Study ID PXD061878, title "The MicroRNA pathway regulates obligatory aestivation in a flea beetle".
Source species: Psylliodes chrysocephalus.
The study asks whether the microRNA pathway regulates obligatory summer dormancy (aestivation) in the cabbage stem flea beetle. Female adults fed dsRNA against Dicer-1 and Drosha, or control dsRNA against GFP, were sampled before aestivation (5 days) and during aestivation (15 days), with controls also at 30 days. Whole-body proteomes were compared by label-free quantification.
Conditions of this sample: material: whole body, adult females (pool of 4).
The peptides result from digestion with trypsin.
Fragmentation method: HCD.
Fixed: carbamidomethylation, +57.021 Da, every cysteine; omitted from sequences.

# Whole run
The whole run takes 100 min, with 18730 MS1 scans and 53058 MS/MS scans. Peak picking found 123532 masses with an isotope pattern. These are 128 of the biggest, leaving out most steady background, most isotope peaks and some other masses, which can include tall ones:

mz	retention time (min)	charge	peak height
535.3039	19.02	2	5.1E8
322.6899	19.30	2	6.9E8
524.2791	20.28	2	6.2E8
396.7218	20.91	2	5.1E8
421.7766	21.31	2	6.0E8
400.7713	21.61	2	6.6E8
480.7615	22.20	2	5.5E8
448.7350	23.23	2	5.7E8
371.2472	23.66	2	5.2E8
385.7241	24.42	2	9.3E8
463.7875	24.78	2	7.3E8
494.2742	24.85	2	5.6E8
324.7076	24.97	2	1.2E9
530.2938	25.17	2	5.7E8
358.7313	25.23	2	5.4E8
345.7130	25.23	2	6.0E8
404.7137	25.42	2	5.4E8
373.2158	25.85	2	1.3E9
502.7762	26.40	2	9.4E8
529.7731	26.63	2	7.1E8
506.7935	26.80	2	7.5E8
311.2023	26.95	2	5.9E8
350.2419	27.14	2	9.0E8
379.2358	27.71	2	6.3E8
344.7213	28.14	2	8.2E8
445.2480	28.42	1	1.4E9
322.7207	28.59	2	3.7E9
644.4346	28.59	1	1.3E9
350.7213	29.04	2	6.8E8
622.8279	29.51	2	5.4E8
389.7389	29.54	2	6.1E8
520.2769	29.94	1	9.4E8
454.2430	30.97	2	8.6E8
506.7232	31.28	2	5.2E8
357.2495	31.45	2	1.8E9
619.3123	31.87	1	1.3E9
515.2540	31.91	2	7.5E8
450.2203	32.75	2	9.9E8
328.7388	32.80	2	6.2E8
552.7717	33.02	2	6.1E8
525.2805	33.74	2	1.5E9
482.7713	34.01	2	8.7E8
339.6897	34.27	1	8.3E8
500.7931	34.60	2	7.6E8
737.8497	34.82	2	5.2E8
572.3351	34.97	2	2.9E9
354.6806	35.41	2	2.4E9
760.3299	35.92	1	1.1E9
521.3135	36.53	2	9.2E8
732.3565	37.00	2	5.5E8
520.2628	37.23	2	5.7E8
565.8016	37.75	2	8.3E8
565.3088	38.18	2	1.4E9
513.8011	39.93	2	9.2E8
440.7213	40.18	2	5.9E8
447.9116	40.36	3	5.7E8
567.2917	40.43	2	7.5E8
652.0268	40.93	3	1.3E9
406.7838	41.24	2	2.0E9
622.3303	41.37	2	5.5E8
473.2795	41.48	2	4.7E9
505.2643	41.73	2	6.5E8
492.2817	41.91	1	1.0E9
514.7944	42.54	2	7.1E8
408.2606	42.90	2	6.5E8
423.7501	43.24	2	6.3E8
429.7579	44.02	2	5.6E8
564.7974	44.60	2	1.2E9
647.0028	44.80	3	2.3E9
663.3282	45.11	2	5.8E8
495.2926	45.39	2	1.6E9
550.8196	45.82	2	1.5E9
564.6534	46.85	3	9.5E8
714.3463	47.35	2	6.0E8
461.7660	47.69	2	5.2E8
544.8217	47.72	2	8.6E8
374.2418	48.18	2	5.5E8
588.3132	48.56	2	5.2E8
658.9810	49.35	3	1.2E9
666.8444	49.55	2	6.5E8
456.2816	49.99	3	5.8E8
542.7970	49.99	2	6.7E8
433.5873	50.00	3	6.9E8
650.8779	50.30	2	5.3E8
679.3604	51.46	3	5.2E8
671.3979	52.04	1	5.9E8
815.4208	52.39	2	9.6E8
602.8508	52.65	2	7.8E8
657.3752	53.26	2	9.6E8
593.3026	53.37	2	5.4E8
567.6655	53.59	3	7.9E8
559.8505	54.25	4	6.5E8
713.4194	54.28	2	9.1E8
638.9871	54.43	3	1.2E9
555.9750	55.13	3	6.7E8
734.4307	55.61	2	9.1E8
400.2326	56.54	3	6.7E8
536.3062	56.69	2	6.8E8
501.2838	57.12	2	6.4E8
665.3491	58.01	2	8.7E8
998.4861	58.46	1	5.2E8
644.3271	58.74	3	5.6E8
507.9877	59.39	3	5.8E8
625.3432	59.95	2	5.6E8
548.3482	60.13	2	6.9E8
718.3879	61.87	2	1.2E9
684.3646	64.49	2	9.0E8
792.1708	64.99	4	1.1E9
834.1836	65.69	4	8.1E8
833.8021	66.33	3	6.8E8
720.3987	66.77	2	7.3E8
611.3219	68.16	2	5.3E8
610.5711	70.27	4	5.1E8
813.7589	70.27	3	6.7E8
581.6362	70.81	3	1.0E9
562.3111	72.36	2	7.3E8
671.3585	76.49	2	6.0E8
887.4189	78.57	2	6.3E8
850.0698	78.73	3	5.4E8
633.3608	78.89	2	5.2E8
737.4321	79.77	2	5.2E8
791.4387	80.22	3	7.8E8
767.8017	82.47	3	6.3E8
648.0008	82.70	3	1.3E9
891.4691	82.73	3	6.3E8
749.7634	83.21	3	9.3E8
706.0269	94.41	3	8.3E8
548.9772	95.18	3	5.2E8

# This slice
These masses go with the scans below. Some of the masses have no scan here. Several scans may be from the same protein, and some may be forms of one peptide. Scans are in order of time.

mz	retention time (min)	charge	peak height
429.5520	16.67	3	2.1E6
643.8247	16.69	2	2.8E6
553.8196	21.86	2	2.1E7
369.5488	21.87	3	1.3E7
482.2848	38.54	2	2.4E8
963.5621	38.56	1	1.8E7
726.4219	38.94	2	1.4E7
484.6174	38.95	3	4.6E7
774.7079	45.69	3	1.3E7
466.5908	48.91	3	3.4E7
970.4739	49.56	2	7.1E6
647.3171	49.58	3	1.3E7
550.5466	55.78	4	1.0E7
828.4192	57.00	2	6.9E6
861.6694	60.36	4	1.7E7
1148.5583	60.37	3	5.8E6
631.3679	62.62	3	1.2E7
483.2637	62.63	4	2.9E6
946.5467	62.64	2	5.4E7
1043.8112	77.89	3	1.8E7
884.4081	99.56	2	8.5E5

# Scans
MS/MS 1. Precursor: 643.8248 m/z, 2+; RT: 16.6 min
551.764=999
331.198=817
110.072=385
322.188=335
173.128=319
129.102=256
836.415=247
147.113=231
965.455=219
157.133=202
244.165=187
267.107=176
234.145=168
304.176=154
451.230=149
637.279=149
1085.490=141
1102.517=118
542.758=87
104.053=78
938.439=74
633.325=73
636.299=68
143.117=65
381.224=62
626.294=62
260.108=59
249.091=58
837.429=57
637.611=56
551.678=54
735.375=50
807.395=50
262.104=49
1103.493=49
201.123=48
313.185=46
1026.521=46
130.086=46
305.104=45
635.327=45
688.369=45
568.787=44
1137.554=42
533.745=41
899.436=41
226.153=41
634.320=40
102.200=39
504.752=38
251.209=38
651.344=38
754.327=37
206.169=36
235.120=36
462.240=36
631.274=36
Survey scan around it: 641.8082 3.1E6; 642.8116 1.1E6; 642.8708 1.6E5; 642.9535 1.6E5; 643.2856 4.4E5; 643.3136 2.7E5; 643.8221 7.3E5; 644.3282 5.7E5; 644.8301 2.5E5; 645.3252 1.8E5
Peak assignments:
147.113 → y1
234.145 → y2
331.198 → y3
462.240 → y4
636.299 → y6
735.375 → y7
836.415 → y8
965.455 → y9
1102.517 → y10
551.764 → y10^2
322.188 → b3
451.230 → b4
651.344 → b6
129.102 → y1-H2O
130.086 → y1-NH3
313.185 → y3-H2O
1085.490 → y10-NH3
542.758 → y10-H2O^2
304.176 → b3-H2O
633.325 → b6-H2O
807.395 → b8-H2O
938.439 → b9-H2O
157.133 → a2
173.128 → int TV-CO
201.123 → int TV
267.107 → int HE
104.053 → M immonium
110.072 → H immonium
Possible sequences: {"AIHETVSSMPSK": "secure, 99%"}

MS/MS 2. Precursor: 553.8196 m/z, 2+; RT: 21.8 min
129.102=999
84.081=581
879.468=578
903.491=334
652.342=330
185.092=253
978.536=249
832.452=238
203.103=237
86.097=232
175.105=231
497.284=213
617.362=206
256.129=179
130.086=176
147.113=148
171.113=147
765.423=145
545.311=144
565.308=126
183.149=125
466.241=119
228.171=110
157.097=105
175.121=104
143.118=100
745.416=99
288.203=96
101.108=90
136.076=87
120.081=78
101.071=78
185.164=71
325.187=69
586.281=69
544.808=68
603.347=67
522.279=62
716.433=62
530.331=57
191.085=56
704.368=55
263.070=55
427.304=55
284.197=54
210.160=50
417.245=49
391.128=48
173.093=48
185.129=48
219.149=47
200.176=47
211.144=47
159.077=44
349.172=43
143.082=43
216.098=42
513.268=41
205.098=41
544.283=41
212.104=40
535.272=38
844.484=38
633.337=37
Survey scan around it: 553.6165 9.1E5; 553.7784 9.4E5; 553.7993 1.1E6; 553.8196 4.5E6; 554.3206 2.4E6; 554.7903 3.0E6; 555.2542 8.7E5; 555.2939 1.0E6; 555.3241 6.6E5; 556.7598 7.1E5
Peak assignments:
175.121 → y1
466.241 → y4
565.308 → y5
652.342 → y6
765.423 → y7
879.468 → y8
978.536 → y9
228.171 → b2
210.160 → b2-H2O
211.144 → b2-NH3
325.187 → b3-NH3
101.108 → a1
200.176 → a2
545.311 → precursor-NH3^2
84.081 → K-NH3 immonium
86.097 → L/I immonium
136.076 → Y immonium
Possible sequences: {"KVNLSVGAYR": "secure, 99%"}

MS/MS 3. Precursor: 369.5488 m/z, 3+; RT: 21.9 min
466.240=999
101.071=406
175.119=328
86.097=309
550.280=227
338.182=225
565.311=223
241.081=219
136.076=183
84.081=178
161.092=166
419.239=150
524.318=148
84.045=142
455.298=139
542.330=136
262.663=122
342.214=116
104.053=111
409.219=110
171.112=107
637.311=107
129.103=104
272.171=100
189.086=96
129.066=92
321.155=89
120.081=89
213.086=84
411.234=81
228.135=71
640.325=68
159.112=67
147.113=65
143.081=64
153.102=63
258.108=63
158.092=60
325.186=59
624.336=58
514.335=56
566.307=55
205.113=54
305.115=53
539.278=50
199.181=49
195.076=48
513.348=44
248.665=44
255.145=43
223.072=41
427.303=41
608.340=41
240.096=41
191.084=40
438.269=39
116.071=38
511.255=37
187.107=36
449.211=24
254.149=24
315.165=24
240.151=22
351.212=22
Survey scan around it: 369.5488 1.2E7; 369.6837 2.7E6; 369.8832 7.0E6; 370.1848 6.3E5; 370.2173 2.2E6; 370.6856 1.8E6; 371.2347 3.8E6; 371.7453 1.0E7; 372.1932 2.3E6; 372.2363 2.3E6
Same neutral mass as scan 2, at another charge and at about the same time. The peaks in common include scan 2's y1, y4 and y5.
Peak assignments:
175.119 → y1
338.182 → y2
409.219 → y3
205.113 → y3^2
466.240 → y4
565.311 → y5
342.214 → b3
455.298 → b4
542.330 → b5
158.092 → y1-NH3
321.155 → y2-NH3
449.211 → y4-NH3
325.186 → b3-NH3
438.269 → b4-NH3
524.318 → b5-H2O
262.663 → b5-H2O^2
427.303 → a4
514.335 → a5
101.071 → int GA-CO
129.066 → int GA
159.112 → int SV-CO
187.107 → int SV
228.135 → int NL
315.165 → int NLS
84.081 → K-NH3 immonium
86.097 → L/I immonium
136.076 → Y immonium
Possible sequences: {"KVNLSVGAYR": "secure, 99%"}

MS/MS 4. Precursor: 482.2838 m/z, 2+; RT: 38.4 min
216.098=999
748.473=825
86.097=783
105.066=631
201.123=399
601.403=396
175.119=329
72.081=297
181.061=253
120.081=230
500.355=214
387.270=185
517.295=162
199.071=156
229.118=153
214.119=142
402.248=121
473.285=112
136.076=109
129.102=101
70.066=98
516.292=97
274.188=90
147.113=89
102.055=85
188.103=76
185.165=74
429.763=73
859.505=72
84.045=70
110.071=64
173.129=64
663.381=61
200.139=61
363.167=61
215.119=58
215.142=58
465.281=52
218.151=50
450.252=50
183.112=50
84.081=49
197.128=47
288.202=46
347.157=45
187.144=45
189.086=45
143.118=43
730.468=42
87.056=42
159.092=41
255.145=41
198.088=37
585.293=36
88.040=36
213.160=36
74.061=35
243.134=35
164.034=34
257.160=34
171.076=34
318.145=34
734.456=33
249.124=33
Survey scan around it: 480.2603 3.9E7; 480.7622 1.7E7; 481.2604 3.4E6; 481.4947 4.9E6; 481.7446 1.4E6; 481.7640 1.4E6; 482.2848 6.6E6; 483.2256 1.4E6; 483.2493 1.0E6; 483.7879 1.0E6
Peak assignments:
175.119 → y1
274.188 → y2
387.270 → y3
500.355 → y4
601.403 → y5
748.473 → y6
216.098 → b2
363.167 → b3
257.160 → y2-NH3
730.468 → y6-H2O
859.505 → y7-NH3
429.763 → y7-H2O^2
198.088 → b2-H2O
199.071 → b2-NH3
188.103 → a2
185.165 → int IV-CO
213.160 → int IV
249.124 → int FT
72.081 → V immonium
74.061 → T immonium
84.045 → Q-NH3 immonium
86.097 → L/I immonium
120.081 → F immonium
Possible sequences: {"SQFTLIVR": "secure, 99%"}

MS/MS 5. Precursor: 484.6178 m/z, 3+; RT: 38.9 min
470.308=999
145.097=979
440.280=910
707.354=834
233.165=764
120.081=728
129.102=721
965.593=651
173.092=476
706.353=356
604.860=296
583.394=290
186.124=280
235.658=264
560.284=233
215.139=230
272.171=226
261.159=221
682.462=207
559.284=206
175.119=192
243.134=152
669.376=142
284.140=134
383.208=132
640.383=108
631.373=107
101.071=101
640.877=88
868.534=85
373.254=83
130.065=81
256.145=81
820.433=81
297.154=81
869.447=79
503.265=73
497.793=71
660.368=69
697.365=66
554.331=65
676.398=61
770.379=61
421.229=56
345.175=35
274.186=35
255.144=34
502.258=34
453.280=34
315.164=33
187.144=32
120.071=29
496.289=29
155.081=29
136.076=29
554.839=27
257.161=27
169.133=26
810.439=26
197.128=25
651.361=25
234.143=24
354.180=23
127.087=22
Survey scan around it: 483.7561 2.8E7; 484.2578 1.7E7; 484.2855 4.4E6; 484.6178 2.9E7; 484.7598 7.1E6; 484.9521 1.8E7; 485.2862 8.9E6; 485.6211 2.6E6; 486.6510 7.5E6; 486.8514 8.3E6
Peak assignments:
175.119 → y1
274.186 → y2
373.254 → y3
470.308 → y4
235.658 → y4^2
583.394 → y5
682.462 → y6
868.534 → y7
965.593 → y8
640.383 → y11^2
173.092 → b2
770.379 → b7
869.447 → b8
257.161 → y2-NH3
453.280 → y4-NH3
631.373 → y11-H2O^2
155.081 → b2-H2O
284.140 → b6-NH3^2
145.097 → a2
297.154 → int EGK-H2O
315.164 → int EGK
383.208 → int PWV
496.289 → int PWVL
Possible sequences: {"TAEGKPWVLPVVR": "secure, 99%"}

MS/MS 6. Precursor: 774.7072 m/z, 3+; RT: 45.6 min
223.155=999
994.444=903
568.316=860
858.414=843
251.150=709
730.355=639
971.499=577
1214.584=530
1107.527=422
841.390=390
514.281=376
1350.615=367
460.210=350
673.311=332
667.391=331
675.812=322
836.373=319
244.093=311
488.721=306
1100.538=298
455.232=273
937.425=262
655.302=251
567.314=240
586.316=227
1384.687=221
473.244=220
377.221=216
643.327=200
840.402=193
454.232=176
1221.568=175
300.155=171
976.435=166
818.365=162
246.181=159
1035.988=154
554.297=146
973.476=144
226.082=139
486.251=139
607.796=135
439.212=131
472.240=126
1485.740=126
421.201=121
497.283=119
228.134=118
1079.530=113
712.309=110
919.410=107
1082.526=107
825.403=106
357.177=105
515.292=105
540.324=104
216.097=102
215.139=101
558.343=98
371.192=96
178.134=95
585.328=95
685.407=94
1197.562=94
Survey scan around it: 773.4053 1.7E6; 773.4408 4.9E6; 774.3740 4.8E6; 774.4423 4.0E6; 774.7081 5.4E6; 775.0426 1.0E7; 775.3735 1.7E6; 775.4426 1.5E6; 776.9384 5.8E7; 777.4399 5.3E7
Peak assignments:
246.181 → y2
377.221 → y3
514.281 → y4
643.327 → y5
730.355 → y6
858.414 → y7
971.499 → y8
486.251 → y8^2
1100.538 → y9
1214.584 → y10
607.796 → y10^2
1384.687 → y12
1485.740 → y13
1035.988 → y18^2
251.150 → b2
439.212 → b4
673.311 → b6
836.373 → b7
937.425 → b8
994.444 → b9
1107.527 → b10
1221.568 → b11
1350.615 → b12
675.812 → b12^2
840.402 → y7-H2O
841.390 → y7-NH3
1082.526 → y9-H2O
1197.562 → y10-NH3
421.201 → b4-H2O
655.302 → b6-H2O
818.365 → b7-H2O
919.410 → b8-H2O
460.210 → b8-H2O^2
976.435 → b9-H2O
488.721 → b9-H2O^2
223.155 → a2
1079.530 → a10
216.097 → int QS
226.082 → int NE-H2O
228.134 → int LN
244.093 → int NE
357.177 → int LNE
371.192 → int EIQ
Possible sequences: {"HIGMFSYTGLNEIQSEHMVK isolated at M+1": "secure, 99%"}

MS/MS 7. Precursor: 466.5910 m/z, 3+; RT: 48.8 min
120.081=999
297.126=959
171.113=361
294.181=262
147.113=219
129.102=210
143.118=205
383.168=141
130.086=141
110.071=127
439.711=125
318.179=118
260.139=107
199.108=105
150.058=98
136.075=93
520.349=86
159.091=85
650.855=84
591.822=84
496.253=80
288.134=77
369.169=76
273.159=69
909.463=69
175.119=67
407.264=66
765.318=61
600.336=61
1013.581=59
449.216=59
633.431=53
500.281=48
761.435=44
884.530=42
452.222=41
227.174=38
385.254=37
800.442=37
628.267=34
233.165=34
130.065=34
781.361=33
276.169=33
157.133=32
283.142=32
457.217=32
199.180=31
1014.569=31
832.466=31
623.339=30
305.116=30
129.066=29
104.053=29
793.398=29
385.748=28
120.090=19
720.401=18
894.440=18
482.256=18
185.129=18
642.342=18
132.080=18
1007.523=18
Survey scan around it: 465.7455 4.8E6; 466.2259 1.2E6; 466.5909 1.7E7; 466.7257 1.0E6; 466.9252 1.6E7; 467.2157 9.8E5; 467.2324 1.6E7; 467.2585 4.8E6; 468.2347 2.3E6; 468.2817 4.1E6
Peak assignments:
147.113 → y1
294.181 → y2
407.264 → y3
520.349 → y4
633.431 → y5
385.748 → y6^2
884.530 → y7
1013.581 → y8
600.336 → y9^2
650.855 → y10^2
199.108 → b2
628.267 → b5
383.168 → b6^2
439.711 → b7^2
496.253 → b8^2
129.102 → y1-H2O
130.086 → y1-NH3
276.169 → y2-H2O
591.822 → y9-NH3^2
642.342 → y10-NH3^2
171.113 → a2
199.180 → int LL-CO
227.174 → int LL
260.139 → int TW-CO
288.134 → int TW
110.071 → H immonium
120.081 → F immonium
159.091 → W immonium
Possible sequences: {"PTWENHLLIFK": "secure, 99%"}

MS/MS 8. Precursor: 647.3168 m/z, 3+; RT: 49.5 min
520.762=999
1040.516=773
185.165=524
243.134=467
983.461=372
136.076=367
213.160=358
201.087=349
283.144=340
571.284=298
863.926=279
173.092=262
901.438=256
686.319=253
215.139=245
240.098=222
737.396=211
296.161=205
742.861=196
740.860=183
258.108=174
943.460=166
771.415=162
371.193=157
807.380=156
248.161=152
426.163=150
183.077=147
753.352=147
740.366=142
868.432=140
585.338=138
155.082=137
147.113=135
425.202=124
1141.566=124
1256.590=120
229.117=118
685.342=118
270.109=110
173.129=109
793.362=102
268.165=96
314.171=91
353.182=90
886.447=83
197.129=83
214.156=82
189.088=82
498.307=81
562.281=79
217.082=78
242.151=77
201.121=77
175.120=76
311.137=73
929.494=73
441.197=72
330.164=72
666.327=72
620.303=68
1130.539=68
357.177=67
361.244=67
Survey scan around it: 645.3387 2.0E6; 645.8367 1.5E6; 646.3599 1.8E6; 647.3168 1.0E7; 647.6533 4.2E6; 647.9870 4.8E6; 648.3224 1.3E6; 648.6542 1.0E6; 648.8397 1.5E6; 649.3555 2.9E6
Peak assignments:
147.113 → y1
248.161 → y2
361.244 → y3
498.307 → y4
585.338 → y5
771.415 → y6
886.447 → y7
943.460 → y8
1040.516 → y9
520.762 → y9^2
1141.566 → y10
1256.590 → y11
685.342 → y12^2
201.087 → b2
314.171 → b3
868.432 → y7-H2O
562.281 → y10-H2O^2
740.366 → y13-H2O^2
740.860 → y13-NH3^2
183.077 → b2-H2O
296.161 → b3-H2O
425.202 → b4-H2O
173.092 → a2
155.082 → int PG
189.088 → int DT-CO
197.129 → int LT-H2O
201.121 → int LD-CO
214.156 → int QL-CO
215.139 → int LT
217.082 → int DT
229.117 → int LD
240.098 → int EQ-H2O
242.151 → int QL
243.134 → int LE
258.108 → int EQ
270.109 → int PGD
330.164 → int LDT
353.182 → int LEQ-H2O
357.177 → int QLD
371.193 → int LEQ
Possible sequences: {"EALEQLDTPGDWSHLTK": "secure, 99%"}

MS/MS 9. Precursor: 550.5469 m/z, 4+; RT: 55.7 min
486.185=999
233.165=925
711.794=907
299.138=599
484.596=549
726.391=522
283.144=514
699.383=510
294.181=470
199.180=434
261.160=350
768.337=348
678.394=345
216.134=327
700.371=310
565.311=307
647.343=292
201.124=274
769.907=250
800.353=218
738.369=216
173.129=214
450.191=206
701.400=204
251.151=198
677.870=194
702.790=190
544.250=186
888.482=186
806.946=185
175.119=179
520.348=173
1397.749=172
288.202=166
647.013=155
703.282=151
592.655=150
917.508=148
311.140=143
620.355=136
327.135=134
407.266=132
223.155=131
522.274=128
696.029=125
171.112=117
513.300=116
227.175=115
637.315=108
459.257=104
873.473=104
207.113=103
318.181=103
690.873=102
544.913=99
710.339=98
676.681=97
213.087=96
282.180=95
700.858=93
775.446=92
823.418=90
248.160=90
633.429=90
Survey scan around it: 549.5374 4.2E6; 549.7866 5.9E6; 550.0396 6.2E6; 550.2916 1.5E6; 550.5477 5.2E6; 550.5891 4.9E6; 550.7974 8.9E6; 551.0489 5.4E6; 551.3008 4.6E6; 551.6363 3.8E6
Against scan 7, this peptide measures about 801.41 Da heavier. The peaks in common include scan 7's y2, y3, y4 and y5.
Peak assignments:
294.181 → y2
407.266 → y3
520.348 → y4
633.429 → y5
1397.749 → y11
699.383 → y11^2
806.946 → y13^2
888.482 → y14^2
592.655 → y14^3
647.013 → y15^3
696.029 → y16^3
522.274 → y16^4
261.160 → b2
690.873 → y11-NH3^2
233.165 → a2
647.343 → y15^3 isotope
Possible sequences: {"IFYYSKPTWENHLLIFK": "secure, 99%"}

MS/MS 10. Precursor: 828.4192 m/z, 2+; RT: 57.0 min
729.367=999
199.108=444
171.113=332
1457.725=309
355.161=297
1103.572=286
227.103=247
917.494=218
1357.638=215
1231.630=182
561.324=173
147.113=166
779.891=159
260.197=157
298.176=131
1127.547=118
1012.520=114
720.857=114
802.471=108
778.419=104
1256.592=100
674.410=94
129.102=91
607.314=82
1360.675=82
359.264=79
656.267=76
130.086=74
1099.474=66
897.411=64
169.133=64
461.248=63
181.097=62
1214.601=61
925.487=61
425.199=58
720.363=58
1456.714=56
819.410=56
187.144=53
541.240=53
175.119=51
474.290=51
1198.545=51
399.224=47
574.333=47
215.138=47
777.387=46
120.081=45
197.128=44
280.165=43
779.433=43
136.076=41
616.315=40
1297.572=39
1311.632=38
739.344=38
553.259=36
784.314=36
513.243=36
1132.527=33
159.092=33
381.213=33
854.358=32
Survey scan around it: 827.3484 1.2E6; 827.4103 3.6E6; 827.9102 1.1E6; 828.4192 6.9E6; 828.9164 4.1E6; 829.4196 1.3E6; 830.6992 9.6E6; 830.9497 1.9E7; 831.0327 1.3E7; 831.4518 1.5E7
Peak assignments:
147.113 → y1
260.197 → y2
359.264 → y3
474.290 → y4
561.324 → y5
674.410 → y6
802.471 → y7
917.494 → y8
1103.572 → y9
1231.630 → y10
616.315 → y10^2
1360.675 → y11
1457.725 → y12
729.367 → y12^2
779.891 → y13^2
199.108 → b2
425.199 → b4
553.259 → b5
739.344 → b6
1297.572 → b11
129.102 → y1-H2O
130.086 → y1-NH3
1214.601 → y10-NH3
607.314 → y10-H2O^2
720.363 → y12-H2O^2
720.857 → y12-NH3^2
181.097 → b2-H2O
171.113 → a2
819.410 → precursor-H2O^2
227.103 → int PE
355.161 → int PEQ
541.240 → int PEQW
656.267 → int PEQWD
159.092 → W immonium
Possible sequences: {"PTPEQWDQISDVIK": "secure, 99%"}

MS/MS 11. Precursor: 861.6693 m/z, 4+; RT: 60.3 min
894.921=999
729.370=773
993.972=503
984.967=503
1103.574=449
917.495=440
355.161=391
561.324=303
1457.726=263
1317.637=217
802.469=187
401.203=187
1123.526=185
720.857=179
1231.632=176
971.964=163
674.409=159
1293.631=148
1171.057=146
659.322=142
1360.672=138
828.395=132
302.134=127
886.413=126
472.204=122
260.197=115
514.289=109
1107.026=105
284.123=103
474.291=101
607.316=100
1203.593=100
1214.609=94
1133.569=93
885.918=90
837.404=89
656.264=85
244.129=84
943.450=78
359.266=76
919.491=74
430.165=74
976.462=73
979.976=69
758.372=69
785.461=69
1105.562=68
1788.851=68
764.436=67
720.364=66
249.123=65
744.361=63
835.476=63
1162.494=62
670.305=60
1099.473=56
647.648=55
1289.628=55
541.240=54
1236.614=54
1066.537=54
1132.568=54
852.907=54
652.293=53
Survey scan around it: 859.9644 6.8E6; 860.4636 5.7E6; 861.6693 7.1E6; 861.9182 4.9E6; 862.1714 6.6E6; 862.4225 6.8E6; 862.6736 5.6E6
Compared with scan 10, this peptide measures about 1787.82 Da heavier. The peaks in common include that scan's y6, y7, y8, y9, y10, y11, y12 and y12^2.
Peak assignments:
260.197 → y2
359.266 → y3
474.291 → y4
561.324 → y5
674.409 → y6
802.469 → y7
917.495 → y8
1103.574 → y9
1231.632 → y10
1360.672 → y11
1457.726 → y12
729.370 → y12^2
302.134 → b3
401.203 → b4
514.289 → b5
764.436 → b7
835.476 → b8
1066.537 → b10
1203.593 → b11
1317.637 → b12
659.322 → b12^2
758.372 → b14^2
837.404 → b16^2
1788.851 → b17
894.921 → b17^2
943.450 → b18^2
993.972 → b19^2
1107.026 → b21^2
1171.057 → b22^2
1214.609 → y10-NH3
607.316 → y10-H2O^2
720.364 → y12-H2O^2
720.857 → y12-NH3^2
284.123 → b3-H2O
828.395 → b16-H2O^2
886.413 → b17-NH3^2
984.967 → b19-H2O^2
355.161 → int PEQ
472.204 → int PTGTD
541.240 → int PEQW
656.264 → int PEQWD
Possible sequences: {"DSVVILHACAHNPTGTDPTPEQWDQISDVIK": "secure, 99%"}

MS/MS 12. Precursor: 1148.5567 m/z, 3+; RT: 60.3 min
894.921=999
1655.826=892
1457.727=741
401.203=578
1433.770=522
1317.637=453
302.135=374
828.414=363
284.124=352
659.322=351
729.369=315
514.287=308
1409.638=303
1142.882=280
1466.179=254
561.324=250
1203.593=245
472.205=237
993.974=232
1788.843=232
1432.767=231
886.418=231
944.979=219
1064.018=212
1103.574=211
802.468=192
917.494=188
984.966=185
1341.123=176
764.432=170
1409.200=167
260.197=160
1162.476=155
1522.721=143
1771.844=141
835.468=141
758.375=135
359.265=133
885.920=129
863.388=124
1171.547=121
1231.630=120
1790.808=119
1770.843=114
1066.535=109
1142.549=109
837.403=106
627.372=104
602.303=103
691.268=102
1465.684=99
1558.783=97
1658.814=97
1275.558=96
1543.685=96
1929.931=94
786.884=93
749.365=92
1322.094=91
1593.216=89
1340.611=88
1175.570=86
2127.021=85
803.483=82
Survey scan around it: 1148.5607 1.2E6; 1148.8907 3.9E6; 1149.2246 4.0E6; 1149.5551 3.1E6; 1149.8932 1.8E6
The same neutral mass as scan 11, at another charge and at about the same time. The peaks in common include that scan's y3, y5, y7, y8, y9, y10, y12 and y12^2.
Peak assignments:
260.197 → y2
359.265 → y3
561.324 → y5
802.468 → y7
917.494 → y8
1103.574 → y9
1231.630 → y10
1457.727 → y12
729.369 → y12^2
1558.783 → y13
1655.826 → y14
828.414 → y14^2
1770.843 → y15
2127.021 → y19
1064.018 → y19^2
1340.611 → y24^2
1465.684 → y26^2
302.135 → b3
401.203 → b4
514.287 → b5
627.372 → b6
764.432 → b7
835.468 → b8
1066.535 → b10
1203.593 → b11
602.303 → b11^2
1317.637 → b12
659.322 → b12^2
758.375 → b14^2
786.884 → b15^2
837.403 → b16^2
1788.843 → b17
894.921 → b17^2
993.974 → b19^2
284.124 → b3-H2O
749.365 → b14-H2O^2
984.966 → b19-H2O^2
1142.549 → precursor-H2O^3
1142.882 → precursor-NH3^3
472.205 → int PTGTD
1341.123 → y24^2 isotope
1466.179 → y26^2 isotope
1771.844 → y15 isotope
Possible sequences: {"DSVVILHACAHNPTGTDPTPEQWDQISDVIK": "secure, 99%"}

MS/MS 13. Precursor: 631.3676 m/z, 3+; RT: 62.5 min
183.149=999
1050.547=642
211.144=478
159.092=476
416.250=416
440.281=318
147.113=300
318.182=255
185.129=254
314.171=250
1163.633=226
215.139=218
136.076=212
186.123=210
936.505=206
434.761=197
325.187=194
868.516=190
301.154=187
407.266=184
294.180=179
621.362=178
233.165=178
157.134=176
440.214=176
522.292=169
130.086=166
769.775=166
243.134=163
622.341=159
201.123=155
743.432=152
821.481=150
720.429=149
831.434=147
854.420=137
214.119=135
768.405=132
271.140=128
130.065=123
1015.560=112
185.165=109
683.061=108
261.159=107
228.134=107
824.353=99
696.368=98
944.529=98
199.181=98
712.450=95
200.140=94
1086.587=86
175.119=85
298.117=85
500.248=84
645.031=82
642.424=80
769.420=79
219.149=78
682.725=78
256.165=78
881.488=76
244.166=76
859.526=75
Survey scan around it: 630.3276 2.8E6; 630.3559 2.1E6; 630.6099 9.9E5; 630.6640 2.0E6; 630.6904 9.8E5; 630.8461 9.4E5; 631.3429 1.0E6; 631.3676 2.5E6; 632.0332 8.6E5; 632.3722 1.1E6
Peak assignments:
147.113 → y1
416.250 → y4
642.424 → y6
868.516 → y8
434.761 → y8^2
271.140 → b3
130.086 → y1-NH3
256.165 → y5-H2O^2
Possible sequences: {"VGNLTVVINNPELIPATK": "probable, 90%"}

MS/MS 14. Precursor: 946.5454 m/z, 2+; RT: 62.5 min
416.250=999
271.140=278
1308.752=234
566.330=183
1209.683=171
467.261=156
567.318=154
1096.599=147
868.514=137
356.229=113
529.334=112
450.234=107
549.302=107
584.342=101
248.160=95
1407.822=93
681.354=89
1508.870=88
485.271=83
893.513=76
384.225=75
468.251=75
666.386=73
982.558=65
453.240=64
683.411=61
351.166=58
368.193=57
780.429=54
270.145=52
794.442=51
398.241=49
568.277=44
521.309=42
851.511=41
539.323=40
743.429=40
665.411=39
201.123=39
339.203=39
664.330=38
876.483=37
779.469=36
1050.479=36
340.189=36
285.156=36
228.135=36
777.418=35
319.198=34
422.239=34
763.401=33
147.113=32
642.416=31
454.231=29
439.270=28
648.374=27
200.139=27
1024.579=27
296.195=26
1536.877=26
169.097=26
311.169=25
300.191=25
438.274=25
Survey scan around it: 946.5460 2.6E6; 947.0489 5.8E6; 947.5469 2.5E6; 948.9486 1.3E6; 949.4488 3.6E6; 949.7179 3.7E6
The same neutral mass as scan 13, in a different charge state and at about the same time. The peaks in common include scan 13's b3, y1, y4, y6 and y8.
Peak assignments:
147.113 → y1
248.160 → y2
319.198 → y3
416.250 → y4
529.334 → y5
642.416 → y6
868.514 → y8
982.558 → y9
1096.599 → y10
1209.683 → y11
1308.752 → y12
1407.822 → y13
1508.870 → y14
271.140 → b3
384.225 → b4
485.271 → b5
584.342 → b6
683.411 → b7
1024.579 → b10
398.241 → y4-H2O
467.261 → b5-H2O
566.330 → b6-H2O
567.318 → b6-NH3
666.386 → b7-NH3
779.469 → b8-NH3
893.513 → b9-NH3
356.229 → a4
169.097 → int PA
200.139 → int NL-CO
201.123 → int TV
228.135 → int NL
270.145 → int PAT
285.156 → int GNL
300.191 → int TVV
340.189 → int PEL
454.231 → int NPEL
Possible sequences: {"VGNLTVVINNPELIPATK": "secure, 99%"}

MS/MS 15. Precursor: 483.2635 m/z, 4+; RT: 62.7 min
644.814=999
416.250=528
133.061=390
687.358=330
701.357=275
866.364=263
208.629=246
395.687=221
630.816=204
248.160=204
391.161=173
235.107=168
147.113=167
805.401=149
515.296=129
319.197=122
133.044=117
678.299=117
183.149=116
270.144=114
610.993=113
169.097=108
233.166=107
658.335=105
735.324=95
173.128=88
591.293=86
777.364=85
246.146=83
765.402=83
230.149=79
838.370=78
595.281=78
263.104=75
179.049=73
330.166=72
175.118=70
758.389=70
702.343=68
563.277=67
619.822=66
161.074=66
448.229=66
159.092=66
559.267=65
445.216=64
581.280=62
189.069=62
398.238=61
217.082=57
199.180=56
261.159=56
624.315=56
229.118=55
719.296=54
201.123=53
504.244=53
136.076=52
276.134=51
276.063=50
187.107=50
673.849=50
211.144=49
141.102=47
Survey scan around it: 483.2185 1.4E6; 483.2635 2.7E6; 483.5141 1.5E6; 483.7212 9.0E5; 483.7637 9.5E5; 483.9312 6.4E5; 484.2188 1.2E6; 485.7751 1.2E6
Peak assignments:
147.113 → y1
248.160 → y2
319.197 → y3
416.250 → y4
208.629 → y4^2
624.315 → y11^2
673.849 → y12^2
230.149 → y2-H2O
398.238 → y4-H2O
445.216 → y8-NH3^2
559.267 → y10-NH3^2
765.402 → y14-NH3^2
270.144 → int PAT
Possible sequences: {"VGNLTVVINNPELIPATK + a calcium ion in place of two protons (+37.947 Da) (site open)": "uncertain, 40%"}

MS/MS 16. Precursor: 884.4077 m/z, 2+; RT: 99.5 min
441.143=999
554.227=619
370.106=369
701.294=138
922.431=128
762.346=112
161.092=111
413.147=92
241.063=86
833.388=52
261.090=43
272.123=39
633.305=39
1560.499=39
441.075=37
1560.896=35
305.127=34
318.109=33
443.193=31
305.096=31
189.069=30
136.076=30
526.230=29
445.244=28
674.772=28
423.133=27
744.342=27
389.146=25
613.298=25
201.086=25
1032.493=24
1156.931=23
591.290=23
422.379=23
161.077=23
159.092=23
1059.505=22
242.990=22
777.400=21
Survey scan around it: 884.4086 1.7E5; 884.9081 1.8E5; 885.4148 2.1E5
Peak assignments: nothing assigned
Possible sequences: none found

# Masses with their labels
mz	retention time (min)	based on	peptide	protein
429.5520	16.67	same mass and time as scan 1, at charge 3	AIHETVSSMPSK	Aspartate aminotransferase (A0A9P0CRM2)
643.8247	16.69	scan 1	AIHETVSSMPSK	Aspartate aminotransferase (A0A9P0CRM2)
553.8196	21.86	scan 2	KVNLSVGAYR	Aspartate aminotransferase (A0A9P0CRM2)
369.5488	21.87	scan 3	KVNLSVGAYR	Aspartate aminotransferase (A0A9P0CRM2)
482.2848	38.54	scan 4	SQFTLIVR	Aspartate aminotransferase (A0A9P0CRM2)
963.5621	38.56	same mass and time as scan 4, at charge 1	SQFTLIVR	Aspartate aminotransferase (A0A9P0CRM2)
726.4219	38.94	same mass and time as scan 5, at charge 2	TAEGKPWVLPVVR	Aspartate aminotransferase (A0A9P0CRM2)
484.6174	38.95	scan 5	TAEGKPWVLPVVR	Aspartate aminotransferase (A0A9P0CRM2)
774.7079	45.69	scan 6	HIGMFSYTGLNEIQSEHMVK isolated at M+1	Aspartate aminotransferase (A0A9P0CRM2)
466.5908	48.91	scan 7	PTWENHLLIFK	Aspartate aminotransferase (A0A9P0CRM2)
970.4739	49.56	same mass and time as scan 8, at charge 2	EALEQLDTPGDWSHLTK	Aspartate aminotransferase (A0A9P0CRM2)
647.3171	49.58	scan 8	EALEQLDTPGDWSHLTK	Aspartate aminotransferase (A0A9P0CRM2)
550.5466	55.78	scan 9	IFYYSKPTWENHLLIFK	Aspartate aminotransferase (A0A9P0CRM2)
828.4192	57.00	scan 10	PTPEQWDQISDVIK	Aspartate aminotransferase (A0A9P0CRM2)
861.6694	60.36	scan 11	DSVVILHACAHNPTGTDPTPEQWDQISDVIK	Aspartate aminotransferase (A0A9P0CRM2)
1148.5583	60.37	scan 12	DSVVILHACAHNPTGTDPTPEQWDQISDVIK	Aspartate aminotransferase (A0A9P0CRM2)
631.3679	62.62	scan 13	VGNLTVVINNPELIPATK	Aspartate aminotransferase (A0A9P0CRM2)
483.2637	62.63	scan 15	VGNLTVVINNPELIPATK, carrying a calcium ion in place of two protons (+37.947 Da) at an undetermined site (only a guess)	Aspartate aminotransferase (A0A9P0CRM2), if the peptide is right
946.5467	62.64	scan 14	VGNLTVVINNPELIPATK	Aspartate aminotransferase (A0A9P0CRM2)
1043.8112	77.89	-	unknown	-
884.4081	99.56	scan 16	unknown	-

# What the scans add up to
- Scans 1, 2, 3, 4, 5, 6, 7, 8, 9, 10, 11, 12, 13 and 14: 11 peptides of Aspartate aminotransferase (PSYICH_LOCUS5373, A0A9P0CRM2). These scans cover residues 30-52, 125-141, 176-206, 260-285, 332-368 and 396-407 of its 408 residues. Scan 15 may belong here too.